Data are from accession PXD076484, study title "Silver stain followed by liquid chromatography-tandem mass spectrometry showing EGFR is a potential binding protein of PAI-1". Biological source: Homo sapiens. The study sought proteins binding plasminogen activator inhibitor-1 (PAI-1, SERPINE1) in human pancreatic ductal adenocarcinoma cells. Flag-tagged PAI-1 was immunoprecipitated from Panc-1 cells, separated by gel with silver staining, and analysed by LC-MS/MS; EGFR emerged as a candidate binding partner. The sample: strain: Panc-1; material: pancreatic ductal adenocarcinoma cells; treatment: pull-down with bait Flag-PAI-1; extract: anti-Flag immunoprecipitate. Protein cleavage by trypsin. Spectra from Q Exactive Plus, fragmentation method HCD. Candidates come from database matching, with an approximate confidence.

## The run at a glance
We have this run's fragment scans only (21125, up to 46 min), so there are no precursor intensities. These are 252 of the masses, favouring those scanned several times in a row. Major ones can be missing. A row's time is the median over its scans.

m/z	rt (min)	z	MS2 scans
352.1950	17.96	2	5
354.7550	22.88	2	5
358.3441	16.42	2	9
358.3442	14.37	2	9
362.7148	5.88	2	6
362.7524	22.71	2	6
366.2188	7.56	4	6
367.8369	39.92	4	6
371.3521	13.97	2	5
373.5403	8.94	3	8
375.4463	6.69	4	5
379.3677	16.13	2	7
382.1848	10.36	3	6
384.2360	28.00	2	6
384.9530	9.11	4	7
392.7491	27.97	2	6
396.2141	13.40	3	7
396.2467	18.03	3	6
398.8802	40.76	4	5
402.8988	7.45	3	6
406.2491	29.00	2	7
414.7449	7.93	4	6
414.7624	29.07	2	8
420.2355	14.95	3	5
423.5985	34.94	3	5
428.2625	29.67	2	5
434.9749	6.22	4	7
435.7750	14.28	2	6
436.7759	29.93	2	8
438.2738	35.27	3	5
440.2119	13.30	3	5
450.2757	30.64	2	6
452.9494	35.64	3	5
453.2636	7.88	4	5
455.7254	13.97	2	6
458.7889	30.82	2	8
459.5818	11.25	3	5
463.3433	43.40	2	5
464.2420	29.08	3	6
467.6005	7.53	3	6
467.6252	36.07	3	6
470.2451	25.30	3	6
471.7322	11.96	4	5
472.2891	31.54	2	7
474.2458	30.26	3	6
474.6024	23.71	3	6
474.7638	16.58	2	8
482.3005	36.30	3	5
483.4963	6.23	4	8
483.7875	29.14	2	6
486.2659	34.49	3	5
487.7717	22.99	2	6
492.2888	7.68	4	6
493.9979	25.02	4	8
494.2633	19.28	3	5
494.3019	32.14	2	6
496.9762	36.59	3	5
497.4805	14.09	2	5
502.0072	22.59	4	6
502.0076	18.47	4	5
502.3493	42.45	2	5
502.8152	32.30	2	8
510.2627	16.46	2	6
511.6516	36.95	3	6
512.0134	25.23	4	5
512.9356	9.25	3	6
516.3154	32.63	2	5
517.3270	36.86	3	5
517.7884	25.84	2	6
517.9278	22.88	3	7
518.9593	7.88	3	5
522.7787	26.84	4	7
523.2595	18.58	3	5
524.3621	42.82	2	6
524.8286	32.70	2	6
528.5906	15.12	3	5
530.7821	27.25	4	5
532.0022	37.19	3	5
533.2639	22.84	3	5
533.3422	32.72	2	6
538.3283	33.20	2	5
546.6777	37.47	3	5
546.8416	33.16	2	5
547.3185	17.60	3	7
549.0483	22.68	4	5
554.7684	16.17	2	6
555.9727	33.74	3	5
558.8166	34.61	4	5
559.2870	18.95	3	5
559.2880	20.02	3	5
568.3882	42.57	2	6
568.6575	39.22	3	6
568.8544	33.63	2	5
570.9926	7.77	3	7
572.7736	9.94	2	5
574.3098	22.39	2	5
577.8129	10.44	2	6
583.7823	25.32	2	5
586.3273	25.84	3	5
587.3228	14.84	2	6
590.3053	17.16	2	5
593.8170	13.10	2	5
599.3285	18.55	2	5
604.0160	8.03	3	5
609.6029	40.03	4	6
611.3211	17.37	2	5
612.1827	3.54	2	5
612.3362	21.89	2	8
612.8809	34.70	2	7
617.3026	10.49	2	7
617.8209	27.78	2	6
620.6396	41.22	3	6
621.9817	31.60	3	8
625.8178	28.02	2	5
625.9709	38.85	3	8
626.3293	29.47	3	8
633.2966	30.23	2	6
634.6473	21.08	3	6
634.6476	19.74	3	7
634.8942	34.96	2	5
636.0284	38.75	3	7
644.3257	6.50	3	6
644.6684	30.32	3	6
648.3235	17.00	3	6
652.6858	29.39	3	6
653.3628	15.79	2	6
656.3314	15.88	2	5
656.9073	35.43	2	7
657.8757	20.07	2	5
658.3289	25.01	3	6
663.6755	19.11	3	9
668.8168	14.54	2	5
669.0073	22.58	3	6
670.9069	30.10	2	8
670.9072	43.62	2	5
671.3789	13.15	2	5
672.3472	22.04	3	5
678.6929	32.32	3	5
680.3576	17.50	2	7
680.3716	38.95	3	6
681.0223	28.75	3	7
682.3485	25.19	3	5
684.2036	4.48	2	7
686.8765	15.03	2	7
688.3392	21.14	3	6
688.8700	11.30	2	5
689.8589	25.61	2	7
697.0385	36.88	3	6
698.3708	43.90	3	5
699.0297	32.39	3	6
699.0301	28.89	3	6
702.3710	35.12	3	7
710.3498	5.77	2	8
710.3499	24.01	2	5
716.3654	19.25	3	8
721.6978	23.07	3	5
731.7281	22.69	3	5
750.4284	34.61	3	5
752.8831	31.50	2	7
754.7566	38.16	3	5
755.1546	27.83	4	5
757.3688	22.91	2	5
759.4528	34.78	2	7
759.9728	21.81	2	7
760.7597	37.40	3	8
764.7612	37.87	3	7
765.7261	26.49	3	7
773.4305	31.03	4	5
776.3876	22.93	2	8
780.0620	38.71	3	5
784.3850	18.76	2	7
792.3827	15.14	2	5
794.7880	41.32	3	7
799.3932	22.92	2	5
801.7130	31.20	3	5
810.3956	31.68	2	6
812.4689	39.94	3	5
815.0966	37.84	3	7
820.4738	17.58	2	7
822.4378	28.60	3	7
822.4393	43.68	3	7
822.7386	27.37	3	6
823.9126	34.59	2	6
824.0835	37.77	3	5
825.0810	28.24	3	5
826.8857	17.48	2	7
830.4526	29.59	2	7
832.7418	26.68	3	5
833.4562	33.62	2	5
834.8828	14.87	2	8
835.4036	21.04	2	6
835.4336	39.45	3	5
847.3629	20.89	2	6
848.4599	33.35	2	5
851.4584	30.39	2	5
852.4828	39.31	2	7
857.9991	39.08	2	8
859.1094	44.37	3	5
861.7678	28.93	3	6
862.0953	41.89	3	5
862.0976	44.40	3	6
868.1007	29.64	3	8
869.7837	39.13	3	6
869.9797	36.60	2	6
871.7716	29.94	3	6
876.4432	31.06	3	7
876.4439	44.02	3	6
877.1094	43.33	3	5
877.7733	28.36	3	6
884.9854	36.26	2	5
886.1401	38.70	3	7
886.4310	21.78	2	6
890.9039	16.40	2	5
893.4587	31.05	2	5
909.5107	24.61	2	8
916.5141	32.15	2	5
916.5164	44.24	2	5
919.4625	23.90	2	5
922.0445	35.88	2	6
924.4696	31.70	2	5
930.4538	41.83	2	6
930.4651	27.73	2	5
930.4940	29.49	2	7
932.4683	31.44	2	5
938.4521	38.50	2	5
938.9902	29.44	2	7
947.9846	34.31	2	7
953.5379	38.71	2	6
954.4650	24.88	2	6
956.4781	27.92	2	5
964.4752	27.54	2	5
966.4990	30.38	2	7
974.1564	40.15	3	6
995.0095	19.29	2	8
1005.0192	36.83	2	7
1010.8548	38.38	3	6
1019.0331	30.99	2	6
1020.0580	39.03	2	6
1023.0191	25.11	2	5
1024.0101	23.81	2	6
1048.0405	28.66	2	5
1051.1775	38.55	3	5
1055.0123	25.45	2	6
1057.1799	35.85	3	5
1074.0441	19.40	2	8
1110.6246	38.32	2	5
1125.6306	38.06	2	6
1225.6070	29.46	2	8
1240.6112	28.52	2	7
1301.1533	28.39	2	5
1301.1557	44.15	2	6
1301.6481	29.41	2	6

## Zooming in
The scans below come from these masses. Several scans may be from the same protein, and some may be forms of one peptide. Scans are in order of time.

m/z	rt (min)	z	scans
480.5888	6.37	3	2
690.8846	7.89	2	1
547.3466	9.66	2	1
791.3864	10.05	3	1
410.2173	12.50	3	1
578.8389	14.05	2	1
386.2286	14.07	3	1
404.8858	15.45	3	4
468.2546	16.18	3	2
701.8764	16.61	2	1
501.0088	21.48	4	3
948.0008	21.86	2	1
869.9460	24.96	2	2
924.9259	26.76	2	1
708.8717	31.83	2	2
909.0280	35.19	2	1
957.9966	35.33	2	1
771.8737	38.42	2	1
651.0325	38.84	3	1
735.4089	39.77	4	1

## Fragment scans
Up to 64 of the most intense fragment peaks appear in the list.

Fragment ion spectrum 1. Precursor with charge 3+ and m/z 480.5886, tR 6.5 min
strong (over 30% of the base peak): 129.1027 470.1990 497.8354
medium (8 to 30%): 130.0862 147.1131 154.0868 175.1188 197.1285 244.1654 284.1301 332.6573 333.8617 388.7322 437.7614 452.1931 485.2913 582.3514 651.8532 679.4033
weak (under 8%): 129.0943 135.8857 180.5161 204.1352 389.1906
Best match: HSSSAPPPPPPGRR
Conf.: high
Lower-ranked matches: n/a
Protein: WAS/WASL-interacting protein family member 2 (WIPF2, Q8TF74)
Marked peaks: b5 470.1990 | b6(2+) 284.1301 | y1 175.1188 | y7(2+) 388.7322 | b7(2+) 332.6573 | y5 582.3514 | y6 679.4033 | y13(2+) 651.8532 | b5-H2O 452.1931 | y4 485.2913

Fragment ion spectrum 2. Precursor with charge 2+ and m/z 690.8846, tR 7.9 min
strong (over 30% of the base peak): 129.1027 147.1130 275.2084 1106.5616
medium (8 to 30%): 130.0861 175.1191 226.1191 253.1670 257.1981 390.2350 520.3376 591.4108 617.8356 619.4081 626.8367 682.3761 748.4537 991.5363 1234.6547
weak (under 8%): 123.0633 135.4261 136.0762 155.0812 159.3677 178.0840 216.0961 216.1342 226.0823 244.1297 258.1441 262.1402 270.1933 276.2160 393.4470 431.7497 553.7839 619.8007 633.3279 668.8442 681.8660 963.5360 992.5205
Best match: IRLHVENEDKK
Conf.: high
Lower-ranked matches: n/a
Protein: Coatomer subunit delta (ARCN1, P48444)
Marked peaks: y1-H2O 129.1027 | b9 1106.5616 | y2 275.2084 | y1 147.1130 | precursor-NH3(2+) 682.3761 | b10(2+) 617.8356 | b4 520.3376 | y1-NH3 130.0861 | b6 748.4537 | b8 991.5363 | b5 619.4081 | a5 591.4108 | b10 1234.6547 | y3 390.2350 | y2-H2O 257.1981 | b2-NH3 253.1670 | b2 270.1933 | b9(2+) 553.7839 | a8 963.5360 | b7(2+) 431.7497 | internal DK 244.1297 | y5 633.3279 | internal DK-CO 216.1342

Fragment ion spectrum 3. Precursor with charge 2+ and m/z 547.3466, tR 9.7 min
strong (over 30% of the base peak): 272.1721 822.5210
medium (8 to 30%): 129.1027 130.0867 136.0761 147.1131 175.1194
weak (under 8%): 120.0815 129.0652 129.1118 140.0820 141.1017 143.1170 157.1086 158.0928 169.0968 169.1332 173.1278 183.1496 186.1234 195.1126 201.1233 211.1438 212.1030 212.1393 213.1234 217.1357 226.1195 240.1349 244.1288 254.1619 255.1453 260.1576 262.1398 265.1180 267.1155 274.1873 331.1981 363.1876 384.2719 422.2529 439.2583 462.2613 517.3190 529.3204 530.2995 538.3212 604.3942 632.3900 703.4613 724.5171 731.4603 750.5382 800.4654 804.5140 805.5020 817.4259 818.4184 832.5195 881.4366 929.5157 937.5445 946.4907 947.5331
Best match: VKRPLLDPR
Conf.: medium
Lower-ranked matches: n/a
Protein: NudC domain-containing protein 1 (NUDCD1, Q96RS6), if the peptide is right
Marked peaks: y2 272.1721 | b7 822.5210 | y1 175.1194 | y2-NH3 255.1453 | b3 384.2719 | y1-H2O 157.1086 | y1-NH3 158.0928 | b7-NH3 805.5020 | b7-H2O 804.5140 | internal PLLD 439.2583 | b2-NH3 211.1438 | imm. R 129.1118
Probable second peptide in the scan: RPPAPLVTDK (2+), giving y1 147.1131 | b2 254.1619 | y2 262.1398 | y3 363.1876 | b4 422.2529 | b6 632.3900 | b7 731.4603 | b9 947.5331

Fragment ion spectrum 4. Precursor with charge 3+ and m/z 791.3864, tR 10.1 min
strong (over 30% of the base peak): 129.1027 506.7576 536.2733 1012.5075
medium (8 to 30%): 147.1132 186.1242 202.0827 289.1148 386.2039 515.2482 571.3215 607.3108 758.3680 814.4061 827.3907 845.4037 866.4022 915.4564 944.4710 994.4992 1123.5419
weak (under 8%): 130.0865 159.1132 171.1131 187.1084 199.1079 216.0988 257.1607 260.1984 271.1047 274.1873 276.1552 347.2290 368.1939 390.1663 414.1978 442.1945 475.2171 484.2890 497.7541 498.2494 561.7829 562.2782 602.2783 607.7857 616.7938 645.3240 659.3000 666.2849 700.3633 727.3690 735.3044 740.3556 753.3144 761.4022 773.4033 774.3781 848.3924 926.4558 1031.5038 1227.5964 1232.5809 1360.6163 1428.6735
Best match: AGKEESGVSVSNSQPTNESHSIK
Conf.: high
Lower-ranked matches: n/a
Protein: Equilibrative nucleoside transporter 1 (SLC29A1, Q99808)
Marked peaks: y9 1012.5075 | y1-H2O 129.1027 | y9(2+) 506.7576 | b8 758.3680 | internal SN 202.0827 | b10 944.4710 | b9 845.4037 | b4 386.2039 | y7 814.4061 | y8 915.4564 | y9-H2O 994.4992 | y5 571.3215 | y1 147.1132 | b9-H2O 827.3907 | internal GK 186.1242 | b5 515.2482 | y10-NH3 1123.5419 | internal SNS 289.1148 | y3 347.2290 | internal VS 187.1084 | internal VS-CO 159.1132 | y10-NH3(2+) 562.2782 | b13(2+) 616.7938 | y13 1428.6735 | y4 484.2890 | b9-H2O(2+) 414.1978 | b10-H2O 926.4558 | internal SNS-H2O 271.1047 | y11 1227.5964 | b6 602.2783 | y1-NH3 130.0865 | internal SQ 216.0988 | b4-H2O 368.1939 | y10-H2O(2+) 561.7829 | b11 1031.5038 | y6 700.3633 | internal PTNESH 666.2849 | b3 257.1607 | internal PT-CO 171.1131 | y9-H2O(2+) 497.7541 | y9-NH3(2+) 498.2494 | b7 659.3000 | b13-H2O(2+) 607.7857 | internal PT 199.1079 | internal PTNE 442.1945 | b8-H2O 740.3556 | b13 1232.5809 | y2 260.1984

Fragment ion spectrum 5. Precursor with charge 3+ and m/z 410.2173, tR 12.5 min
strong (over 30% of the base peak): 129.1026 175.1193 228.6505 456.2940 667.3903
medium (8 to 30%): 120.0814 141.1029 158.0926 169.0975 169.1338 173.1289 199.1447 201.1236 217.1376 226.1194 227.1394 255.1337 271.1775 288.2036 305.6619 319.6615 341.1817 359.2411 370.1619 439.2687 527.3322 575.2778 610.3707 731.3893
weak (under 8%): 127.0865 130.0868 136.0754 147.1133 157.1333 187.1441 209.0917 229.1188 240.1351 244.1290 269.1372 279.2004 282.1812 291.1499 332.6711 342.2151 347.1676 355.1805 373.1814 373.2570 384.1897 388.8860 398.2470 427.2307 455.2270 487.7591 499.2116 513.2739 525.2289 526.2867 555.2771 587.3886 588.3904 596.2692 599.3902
Best match: LREKM[+15.9949]WHGR
Conf.: low
Lower-ranked matches: n/a
Protein: Anoctamin-9 (ANO9, A1A5B4), if the peptide is right
Marked peaks: y1 175.1193 | b4 527.3322 | y1-NH3 158.0926 | b5-CH4SO 610.3707 | y4 555.2771 | b2-NH3(2+) 127.0865 | precursor-CH4SO(3+) 388.8860

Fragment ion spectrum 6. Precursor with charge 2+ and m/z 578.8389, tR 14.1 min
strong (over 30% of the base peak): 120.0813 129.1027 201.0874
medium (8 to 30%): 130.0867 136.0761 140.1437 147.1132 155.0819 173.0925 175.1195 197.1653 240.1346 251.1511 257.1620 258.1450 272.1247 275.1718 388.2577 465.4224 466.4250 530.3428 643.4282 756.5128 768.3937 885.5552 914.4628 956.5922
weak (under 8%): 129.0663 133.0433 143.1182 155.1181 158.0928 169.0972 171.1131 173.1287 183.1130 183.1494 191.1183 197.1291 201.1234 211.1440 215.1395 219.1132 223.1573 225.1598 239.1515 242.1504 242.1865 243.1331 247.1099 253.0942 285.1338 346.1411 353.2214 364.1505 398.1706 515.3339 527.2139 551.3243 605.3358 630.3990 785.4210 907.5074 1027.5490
Best match: AEAELLNLRK
Conf.: high
Lower-ranked matches: n/a
Protein: Transketolase (TKT, P29401)
Marked peaks: y1-H2O 129.1027 | b2 201.0874 | a2 173.0925 | y1 147.1132 | y1-NH3 130.0867 | y5 643.4282 | y8 956.5922 | y6 756.5128 | y4 530.3428 | b3 272.1247 | y7 885.5552

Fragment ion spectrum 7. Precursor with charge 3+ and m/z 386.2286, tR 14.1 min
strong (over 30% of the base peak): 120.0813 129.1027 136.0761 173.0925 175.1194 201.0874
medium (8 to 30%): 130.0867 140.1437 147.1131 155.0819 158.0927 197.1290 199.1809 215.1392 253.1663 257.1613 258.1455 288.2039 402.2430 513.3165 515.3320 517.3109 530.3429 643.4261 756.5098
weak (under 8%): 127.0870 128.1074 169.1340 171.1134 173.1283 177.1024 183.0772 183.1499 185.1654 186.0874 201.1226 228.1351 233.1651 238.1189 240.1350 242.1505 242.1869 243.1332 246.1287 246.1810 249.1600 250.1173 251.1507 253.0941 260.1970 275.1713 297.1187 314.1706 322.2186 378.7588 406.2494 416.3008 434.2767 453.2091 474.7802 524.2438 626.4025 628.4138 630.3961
The same neutral mass as scan 6, at another charge and at about the same time. Shared peaks include scan 6's b2, y1, y4, y5 and y6.
Best match: AEAELLNLRK
Conf.: high
Lower-ranked matches: n/a
Protein: Transketolase (TKT, P29401)
Marked peaks: a2 173.0925 | b2 201.0874 | y1-H2O 129.1027 | y5 643.4261 | y1 147.1131 | y4 530.3429 | y1-NH3 130.0867 | y6 756.5098 | y4-NH3 513.3165 | y4-NH3(2+) 257.1613 | y3 416.3008 | internal AEL 314.1706 | y6(2+) 378.7588 | b2-H2O 183.0772 | y7-H2O(2+) 434.2767 | y5(2+) 322.2186 | y5-NH3 626.4025

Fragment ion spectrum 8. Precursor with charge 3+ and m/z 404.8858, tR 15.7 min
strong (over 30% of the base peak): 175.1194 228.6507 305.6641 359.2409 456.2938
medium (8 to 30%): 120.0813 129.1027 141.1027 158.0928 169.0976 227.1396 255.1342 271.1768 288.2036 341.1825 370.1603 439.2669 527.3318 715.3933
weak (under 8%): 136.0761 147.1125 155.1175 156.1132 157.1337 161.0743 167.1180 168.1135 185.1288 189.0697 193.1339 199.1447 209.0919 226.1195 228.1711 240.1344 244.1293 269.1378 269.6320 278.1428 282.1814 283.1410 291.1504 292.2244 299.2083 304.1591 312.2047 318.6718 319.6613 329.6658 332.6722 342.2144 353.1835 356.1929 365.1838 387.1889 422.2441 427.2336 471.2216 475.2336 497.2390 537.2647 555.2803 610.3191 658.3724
Best match: LREKMWHGR
Conf.: medium
Lower-ranked matches: n/a
Protein: Anoctamin-9 (ANO9, A1A5B4), if the peptide is right
Marked peaks: y1 175.1194 | b4 527.3318 | y1-NH3 158.0928 | y4 555.2803 | b5 658.3724 | y4(2+) 278.1428 | y4-NH3(2+) 269.6320

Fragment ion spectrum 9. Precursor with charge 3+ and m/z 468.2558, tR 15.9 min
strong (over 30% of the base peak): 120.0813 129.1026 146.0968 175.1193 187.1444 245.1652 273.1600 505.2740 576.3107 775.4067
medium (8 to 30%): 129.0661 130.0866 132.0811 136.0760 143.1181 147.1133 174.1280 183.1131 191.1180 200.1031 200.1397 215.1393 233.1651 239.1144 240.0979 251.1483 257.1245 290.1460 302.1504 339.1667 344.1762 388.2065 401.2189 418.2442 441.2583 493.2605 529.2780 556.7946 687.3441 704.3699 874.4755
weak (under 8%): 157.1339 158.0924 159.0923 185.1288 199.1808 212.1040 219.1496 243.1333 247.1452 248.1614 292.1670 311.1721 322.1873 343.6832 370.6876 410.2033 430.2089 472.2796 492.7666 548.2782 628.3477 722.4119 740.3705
Best match: VLVC[+57.0215]GVLDERSR
Conf.: low
Lower-ranked matches: n/a
Protein: Oncoprotein-induced transcript 3 protein (OIT3, Q8WWZ8), if the peptide is right
Marked peaks: y1 175.1193 | y6 775.4067 | b5 529.2780 | y7 874.4755 | y6(2+) 388.2065 | y1-NH3 158.0924 | b6 628.3477

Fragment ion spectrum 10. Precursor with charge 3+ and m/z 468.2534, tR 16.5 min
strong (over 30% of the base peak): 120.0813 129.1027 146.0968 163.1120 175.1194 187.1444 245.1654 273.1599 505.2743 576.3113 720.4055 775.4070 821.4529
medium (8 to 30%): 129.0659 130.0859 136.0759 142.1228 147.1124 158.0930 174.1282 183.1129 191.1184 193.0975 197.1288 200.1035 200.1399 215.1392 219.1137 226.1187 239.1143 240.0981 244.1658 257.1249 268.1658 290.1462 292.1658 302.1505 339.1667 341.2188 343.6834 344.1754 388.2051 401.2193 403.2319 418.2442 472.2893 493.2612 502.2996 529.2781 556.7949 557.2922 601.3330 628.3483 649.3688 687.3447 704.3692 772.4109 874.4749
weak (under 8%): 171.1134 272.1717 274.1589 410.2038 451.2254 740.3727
Best match: VLVC[+57.0215]GVLDERSR
Conf.: medium
Lower-ranked matches: n/a
Protein: Oncoprotein-induced transcript 3 protein (OIT3, Q8WWZ8), if the peptide is right
Marked peaks: y1 175.1194 | y6 775.4070 | b5 529.2781 | y3-NH3 401.2193 | y3 418.2442 | y7 874.4749 | y6(2+) 388.2051 | y1-NH3 158.0930 | b6 628.3483
Probable second peptide in the scan: ITAFVVER (2+), giving b2 215.1392 | y3 403.2319 | y4 502.2996 | y5 649.3688 | y6 720.4055 | y7 821.4529

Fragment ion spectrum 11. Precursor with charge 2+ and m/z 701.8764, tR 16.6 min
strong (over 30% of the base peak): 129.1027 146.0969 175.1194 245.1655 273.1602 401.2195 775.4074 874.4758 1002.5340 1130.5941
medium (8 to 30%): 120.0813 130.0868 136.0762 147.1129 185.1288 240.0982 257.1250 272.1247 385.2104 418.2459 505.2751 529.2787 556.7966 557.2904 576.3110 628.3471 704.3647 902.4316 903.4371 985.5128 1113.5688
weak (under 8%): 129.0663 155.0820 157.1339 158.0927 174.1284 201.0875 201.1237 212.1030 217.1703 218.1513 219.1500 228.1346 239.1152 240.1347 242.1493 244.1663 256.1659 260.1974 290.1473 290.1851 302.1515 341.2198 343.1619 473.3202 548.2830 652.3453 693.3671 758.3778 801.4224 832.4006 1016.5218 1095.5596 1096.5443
Best match: VLVC[+57.0215]GVLDERSR
Conf.: low
Lower-ranked matches: KAAEQTAAREQAK picked at isotope +1 [very low]
Protein: Oncoprotein-induced transcript 3 protein (OIT3, Q8WWZ8), if the peptide is right
Marked peaks (first sequence): y6 775.4074 | y1 175.1194 | y7 874.4758 | y3-NH3 401.2195 | b5 529.2787 | y3 418.2459 | b6 628.3471 | internal GVLD 385.2104 | b9 985.5128 | y11(2+) 652.3453 | precursor-NH3(2+) 693.3671 | y1-NH3 158.0927 | y6-NH3 758.3778

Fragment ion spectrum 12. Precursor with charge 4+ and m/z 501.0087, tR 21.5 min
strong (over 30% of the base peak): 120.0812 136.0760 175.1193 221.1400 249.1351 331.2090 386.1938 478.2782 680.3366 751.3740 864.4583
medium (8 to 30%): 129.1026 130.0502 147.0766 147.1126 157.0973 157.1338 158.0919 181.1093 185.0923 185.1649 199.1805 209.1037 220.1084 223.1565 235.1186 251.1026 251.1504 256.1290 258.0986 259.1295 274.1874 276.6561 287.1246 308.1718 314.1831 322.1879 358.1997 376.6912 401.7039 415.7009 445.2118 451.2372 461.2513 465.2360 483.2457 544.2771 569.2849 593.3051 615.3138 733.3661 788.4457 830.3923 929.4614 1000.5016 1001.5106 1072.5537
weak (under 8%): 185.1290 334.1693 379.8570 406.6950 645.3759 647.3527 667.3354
Best match: unassigned

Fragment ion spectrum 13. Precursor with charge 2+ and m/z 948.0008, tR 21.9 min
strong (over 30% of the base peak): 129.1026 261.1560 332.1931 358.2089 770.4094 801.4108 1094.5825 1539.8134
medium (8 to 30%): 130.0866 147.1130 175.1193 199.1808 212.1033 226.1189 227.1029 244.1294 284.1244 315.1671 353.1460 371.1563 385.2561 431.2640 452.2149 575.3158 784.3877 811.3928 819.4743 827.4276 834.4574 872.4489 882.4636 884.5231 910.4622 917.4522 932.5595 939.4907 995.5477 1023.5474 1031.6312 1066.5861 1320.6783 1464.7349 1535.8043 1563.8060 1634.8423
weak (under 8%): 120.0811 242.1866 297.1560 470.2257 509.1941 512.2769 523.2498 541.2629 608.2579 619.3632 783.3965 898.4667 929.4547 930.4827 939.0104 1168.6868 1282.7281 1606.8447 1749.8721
Best match: RFMQTFVLAPEGSVANK
Conf.: high
Lower-ranked matches: n/a
Protein: Ras GTPase-activating protein-binding protein 1 (G3BP1, Q13283)
Marked peaks: y1-H2O 129.1026 | b9 1094.5825 | y2 261.1560 | y8 801.4108 | y3 332.1931 | y11-H2O 1066.5861 | b8 1023.5474 | internal PEG 284.1244 | b7 910.4622 | y1 147.1130 | a14 1535.8043 | y2-NH3 244.1294 | a8 995.5477 | internal PE 227.1029 | y6 575.3158 | precursor-NH3(2+) 939.4907 | y9 872.4489 | a7 882.4636 | internal PEGS 371.1563 | b11 1320.6783 | b15 1634.8423 | b14 1563.8060 | b13 1464.7349 | y1-NH3 130.0866 | y8-NH3 784.3877 | b6 811.3928 | y4 431.2640 | y3-NH3 315.1671 | internal PEGSVA 541.2629 | a15 1606.8447 | y8-H2O 783.3965 | internal PEGSV 470.2257 | imm. F 120.0811 | b8(2+) 512.2769

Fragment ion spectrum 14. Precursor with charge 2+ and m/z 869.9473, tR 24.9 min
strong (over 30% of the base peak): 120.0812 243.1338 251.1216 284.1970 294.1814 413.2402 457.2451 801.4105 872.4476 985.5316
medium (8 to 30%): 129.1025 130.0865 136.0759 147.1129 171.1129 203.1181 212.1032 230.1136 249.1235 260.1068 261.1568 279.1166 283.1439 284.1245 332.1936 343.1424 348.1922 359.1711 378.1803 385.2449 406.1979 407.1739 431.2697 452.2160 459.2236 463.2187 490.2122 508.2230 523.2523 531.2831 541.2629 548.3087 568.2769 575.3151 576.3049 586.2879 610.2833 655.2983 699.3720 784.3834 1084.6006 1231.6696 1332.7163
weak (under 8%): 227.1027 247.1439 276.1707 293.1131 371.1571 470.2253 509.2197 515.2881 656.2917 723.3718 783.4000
Compared with scan 13, the neutral mass is about 156.11 Da lighter. The peaks in common include scan 13's y1, y2, y3, y6, y8 and y9.
Best match: FMQTFVLAPEGSVANK
Conf.: high
Lower-ranked matches: n/a
Protein: Ras GTPase-activating protein-binding protein 1 (G3BP1, Q13283)
Marked peaks: y8 801.4105 | y9 872.4476 | y10 985.5316 | internal VLA 284.1970 | imm. F 120.0812 | a2 251.1216 | y1 147.1129 | y1-H2O 129.1025 | y11 1084.6006 | y6 575.3151 | y3 332.1936 | internal QT-H2O 212.1032 | b2 279.1166 | b3 407.1739 | internal QT 230.1136 | b4-H2O 490.2122 | internal PEG 284.1245 | internal TF 249.1235 | y2 261.1568 | internal TFV 348.1922 | internal PEGSVA 541.2629 | internal VA 171.1129 | internal MQ 260.1068 | y12 1231.6696 | y8-NH3 784.3834 | b4 508.2230 | y1-NH3 130.0865 | y13 1332.7163 | y8-H2O 783.4000 | internal PE 227.1027 | internal PEGS 371.1571 | internal PEGSV 470.2253 | internal FV 247.1439

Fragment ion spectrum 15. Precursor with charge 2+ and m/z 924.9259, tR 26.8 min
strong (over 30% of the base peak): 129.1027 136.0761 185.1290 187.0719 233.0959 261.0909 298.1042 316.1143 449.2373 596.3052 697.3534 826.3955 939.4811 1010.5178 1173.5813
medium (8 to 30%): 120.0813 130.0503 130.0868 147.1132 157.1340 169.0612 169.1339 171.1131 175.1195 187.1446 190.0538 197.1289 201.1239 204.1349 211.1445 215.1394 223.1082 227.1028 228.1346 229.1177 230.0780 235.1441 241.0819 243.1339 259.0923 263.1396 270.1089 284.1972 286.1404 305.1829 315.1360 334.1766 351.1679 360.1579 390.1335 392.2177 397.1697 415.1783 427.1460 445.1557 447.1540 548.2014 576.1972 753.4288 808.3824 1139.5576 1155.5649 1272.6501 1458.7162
Best match: not identified
Part of the spectrum fits: MEEGEVYAIETFGSTGK (2+), giving y1 147.1132 | y2 204.1349 | b2 261.0909 | y3 305.1829 | b3 390.1335 | b4 447.1540 | y5 449.2373 | b5 576.1972 | y6 596.3052 | y7 697.3534 | y8 826.3955 | y9 939.4811 | y10 1010.5178 | y11 1173.5813 | y12 1272.6501 | y14 1458.7162

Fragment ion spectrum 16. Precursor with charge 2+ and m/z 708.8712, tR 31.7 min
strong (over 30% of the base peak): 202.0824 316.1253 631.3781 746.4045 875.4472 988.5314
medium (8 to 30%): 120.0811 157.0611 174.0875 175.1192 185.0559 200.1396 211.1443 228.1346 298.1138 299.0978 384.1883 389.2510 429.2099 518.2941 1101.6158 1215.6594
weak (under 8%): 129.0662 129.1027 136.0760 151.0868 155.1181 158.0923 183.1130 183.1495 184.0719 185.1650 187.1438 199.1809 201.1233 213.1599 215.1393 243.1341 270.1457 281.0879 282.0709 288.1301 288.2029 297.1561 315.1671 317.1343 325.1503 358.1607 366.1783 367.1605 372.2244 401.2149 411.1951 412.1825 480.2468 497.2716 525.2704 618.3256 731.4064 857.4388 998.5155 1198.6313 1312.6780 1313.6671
Best match: NSNILEDLETLR
Conf.: high
Lower-ranked matches: n/a
Protein: Coatomer subunit delta (ARCN1, P48444)
Marked peaks: y8 988.5314 | b2 202.0824 | y7 875.4472 | b3 316.1253 | y5 631.3781 | y6 746.4045 | y1 175.1192 | y9 1101.6158 | b4 429.2099 | internal NI-CO 200.1396 | y3 389.2510 | y10 1215.6594 | a2 174.0875 | b3-NH3 299.0978 | b2-NH3 185.0559 | y4 518.2941 | b3-H2O 298.1138 | internal NI 228.1346 | y7-H2O 857.4388 | a4 401.2149 | a3 288.1301 | b4-NH3 412.1825 | internal SNI 315.1671 | b2-H2O 184.0719 | y2 288.2029 | internal TL 215.1393 | internal LED 358.1607 | internal LE 243.1341 | y1-NH3 158.0923 | y10-NH3 1198.6313 | internal TL-CO 187.1438 | internal SNI-H2O 297.1561 | b4-H2O 411.1951 | b5-NH3 525.2704 | y3-NH3 372.2244

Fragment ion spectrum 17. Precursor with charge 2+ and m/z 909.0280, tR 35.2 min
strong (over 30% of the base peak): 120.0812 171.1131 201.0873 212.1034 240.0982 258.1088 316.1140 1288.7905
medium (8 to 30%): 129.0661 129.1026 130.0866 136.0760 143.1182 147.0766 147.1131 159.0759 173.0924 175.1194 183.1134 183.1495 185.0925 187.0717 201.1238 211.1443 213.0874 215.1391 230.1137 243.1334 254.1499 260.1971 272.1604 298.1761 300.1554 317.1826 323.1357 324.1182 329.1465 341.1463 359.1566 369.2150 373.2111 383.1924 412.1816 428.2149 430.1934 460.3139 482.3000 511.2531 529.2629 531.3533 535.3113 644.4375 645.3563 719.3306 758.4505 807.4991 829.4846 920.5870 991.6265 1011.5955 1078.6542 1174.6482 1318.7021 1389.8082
Best match: VAEQTPLSALYLASLIK
Conf.: high
Lower-ranked matches: n/a
Protein: Aldehyde dehydrogenase X, mitochondrial (ALDH1B1, P30837)
Marked peaks: y12 1288.7905 | b2 171.1131 | a2 143.1182 | internal EQT-H2O 341.1463 | b3 300.1554 | y10 1078.6542 | internal AEQ 329.1465 | y1-H2O 129.1026 | imm. Y 136.0760 | y4 460.3139 | y1 147.1131 | y7 807.4991 | b5 529.2629 | y5 531.3533 | b5-H2O 511.2531 | y6 644.4375 | b4 428.2149 | y8 920.5870 | y9 991.6265 | a3 272.1604 | internal AEQT 430.1934 | y2 260.1971 | internal PLSAL 482.3000 | internal PLSA 369.2150 | internal PLS 298.1761 | y1-NH3 130.0866 | internal EQT 359.1566

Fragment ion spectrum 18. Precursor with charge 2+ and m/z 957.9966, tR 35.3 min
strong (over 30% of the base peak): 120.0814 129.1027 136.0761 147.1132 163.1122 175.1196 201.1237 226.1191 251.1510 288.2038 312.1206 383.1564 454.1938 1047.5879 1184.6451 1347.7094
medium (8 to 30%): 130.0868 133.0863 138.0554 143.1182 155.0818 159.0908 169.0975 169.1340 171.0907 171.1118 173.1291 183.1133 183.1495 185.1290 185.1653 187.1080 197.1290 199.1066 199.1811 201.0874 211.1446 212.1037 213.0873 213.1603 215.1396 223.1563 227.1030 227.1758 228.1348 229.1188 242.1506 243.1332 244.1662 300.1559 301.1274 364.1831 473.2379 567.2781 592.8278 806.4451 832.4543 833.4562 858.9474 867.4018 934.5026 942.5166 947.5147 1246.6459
Best match: DPRQARQQ[+0.9840]QFLEELR
Conf.: very low
Lower-ranked matches: DPRQ[+0.9840]ARQQQFLEELR [very low]; DPRQARQ[+0.9840]QQFLEELR [very low]; DPRQARQQQFLEELR picked at isotope +1 [very low]
Protein: Anoctamin-9 (ANO9, A1A5B4), if the peptide is right
Marked peaks (first sequence): imm. F 120.0814 | y1 175.1196 | y10 1347.7094 | y2 288.2038 | y7 934.5026 | b2 213.0873 | y6 806.4451

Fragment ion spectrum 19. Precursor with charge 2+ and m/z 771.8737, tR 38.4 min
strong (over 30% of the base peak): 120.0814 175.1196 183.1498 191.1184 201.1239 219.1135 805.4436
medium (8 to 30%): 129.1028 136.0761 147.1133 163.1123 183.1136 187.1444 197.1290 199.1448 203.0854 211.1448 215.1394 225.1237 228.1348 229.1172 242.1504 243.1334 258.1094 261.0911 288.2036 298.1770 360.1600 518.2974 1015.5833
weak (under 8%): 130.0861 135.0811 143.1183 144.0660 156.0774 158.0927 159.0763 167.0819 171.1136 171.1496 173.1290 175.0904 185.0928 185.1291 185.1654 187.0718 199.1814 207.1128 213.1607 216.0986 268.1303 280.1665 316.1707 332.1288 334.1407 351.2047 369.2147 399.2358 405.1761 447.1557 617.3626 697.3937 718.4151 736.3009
Best match: no reliable match

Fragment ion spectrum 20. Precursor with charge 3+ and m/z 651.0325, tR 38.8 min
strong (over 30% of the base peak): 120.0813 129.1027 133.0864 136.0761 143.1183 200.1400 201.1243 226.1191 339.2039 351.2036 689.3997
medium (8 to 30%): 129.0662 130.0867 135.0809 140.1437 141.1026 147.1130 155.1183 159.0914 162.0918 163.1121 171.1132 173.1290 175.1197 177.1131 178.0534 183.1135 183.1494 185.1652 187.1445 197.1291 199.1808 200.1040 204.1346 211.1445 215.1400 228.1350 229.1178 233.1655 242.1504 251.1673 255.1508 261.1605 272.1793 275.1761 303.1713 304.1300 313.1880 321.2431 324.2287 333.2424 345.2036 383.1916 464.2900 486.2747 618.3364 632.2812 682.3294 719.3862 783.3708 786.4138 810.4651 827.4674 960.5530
Best match: GLMTLQALYGTIPQIFGK
Conf.: fairly high
Lower-ranked matches: n/a
Protein: Vacuolar protein sorting-associated protein 33A (VPS33A, Q96AX1)
Marked peaks: y6 689.3997 | imm. F 120.0813 | imm. Y 136.0761 | a2 143.1183 | internal IPQ 339.2039 | y1-H2O 129.1027 | y3 351.2036 | y6(2+) 345.2036 | y4 464.2900 | y1 147.1130 | b2 171.1132 | y2 204.1346 | y1-NH3 130.0867 | internal LQA 313.1880 | internal PQIF 486.2747 | y9 960.5530

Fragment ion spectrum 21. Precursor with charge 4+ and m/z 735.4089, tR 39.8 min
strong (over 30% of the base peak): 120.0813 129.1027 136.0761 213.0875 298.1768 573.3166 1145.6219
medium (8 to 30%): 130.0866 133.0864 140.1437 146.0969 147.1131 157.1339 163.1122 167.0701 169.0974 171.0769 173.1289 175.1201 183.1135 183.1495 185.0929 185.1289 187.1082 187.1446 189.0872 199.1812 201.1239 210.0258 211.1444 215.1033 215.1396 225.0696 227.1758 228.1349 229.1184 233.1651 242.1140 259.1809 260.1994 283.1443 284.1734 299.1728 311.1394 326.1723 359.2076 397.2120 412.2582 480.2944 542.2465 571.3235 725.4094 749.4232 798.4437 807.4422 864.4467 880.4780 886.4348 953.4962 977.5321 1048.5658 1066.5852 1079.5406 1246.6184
Best match: QGLLPSLEDLLFYTIAEGQEKIPVHK
Conf.: fairly high
Lower-ranked matches: n/a
Protein: Glutaminase kidney isoform, mitochondrial (GLS, O94925)
Marked peaks: imm. F 120.0813 | imm. Y 136.0761 | y1-H2O 129.1027 | internal LPS 298.1768 | y4 480.2944 | y1 147.1131 | internal PSLED 542.2465 | b3 299.1728 | b9 953.4962 | y2 284.1734 | y1-NH3 130.0866 | b10-H2O 1048.5658 | y15(2+) 880.4780 | y13(2+) 725.4094 | b4 412.2582 | b10 1066.5852

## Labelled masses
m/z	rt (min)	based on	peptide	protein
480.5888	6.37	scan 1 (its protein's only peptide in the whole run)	HSSSAPPPPPPGRR	WIPF2 (rests on one peptide)
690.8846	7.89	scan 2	IRLHVENEDKK	ARCN1
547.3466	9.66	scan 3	VKRPLLDPR (uncertain)	NUDCD1, if the peptide is right
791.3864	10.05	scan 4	AGKEESGVSVSNSQPTNESHSIK	SLC29A1
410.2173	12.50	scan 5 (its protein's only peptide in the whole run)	LREKM[+15.9949]WHGR (only a guess)	ANO9, if the peptide is right (rests on one peptide)
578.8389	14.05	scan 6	AEAELLNLRK	TKT
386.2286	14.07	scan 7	AEAELLNLRK	TKT
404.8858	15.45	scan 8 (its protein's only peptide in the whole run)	LREKMWHGR (uncertain)	ANO9, if the peptide is right (rests on one peptide)
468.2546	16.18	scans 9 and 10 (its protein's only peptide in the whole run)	VLVC[+57.0215]GVLDERSR (uncertain)	OIT3, if the peptide is right (rests on one peptide)
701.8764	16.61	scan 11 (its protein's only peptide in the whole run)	VLVC[+57.0215]GVLDERSR (uncertain)	OIT3, if the peptide is right (rests on one peptide)
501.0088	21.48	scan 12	no label	-
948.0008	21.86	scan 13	RFMQTFVLAPEGSVANK	G3BP1
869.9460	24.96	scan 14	FMQTFVLAPEGSVANK	G3BP1
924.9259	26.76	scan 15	no label	-
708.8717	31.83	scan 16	NSNILEDLETLR	ARCN1
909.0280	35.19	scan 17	VAEQTPLSALYLASLIK	ALDH1B1
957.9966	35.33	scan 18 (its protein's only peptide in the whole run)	DPRQARQQ[+0.9840]QFLEELR (only a guess)	ANO9, if the peptide is right (rests on one peptide)
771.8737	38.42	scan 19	no label	-
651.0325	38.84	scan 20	GLMTLQALYGTIPQIFGK	VPS33A
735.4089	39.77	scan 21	QGLLPSLEDLLFYTIAEGQEKIPVHK	GLS

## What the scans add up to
- Scans 2 and 16: 2 peptides of Coatomer subunit delta (ARCN1, P48444). These scans cover residues 73-84 and 313-323 of its 511 residues.
- Scans 13 and 14: 2 peptides of Ras GTPase-activating protein-binding protein 1 (G3BP1, Q13283). These scans cover residues 107-123 of its 466 residues.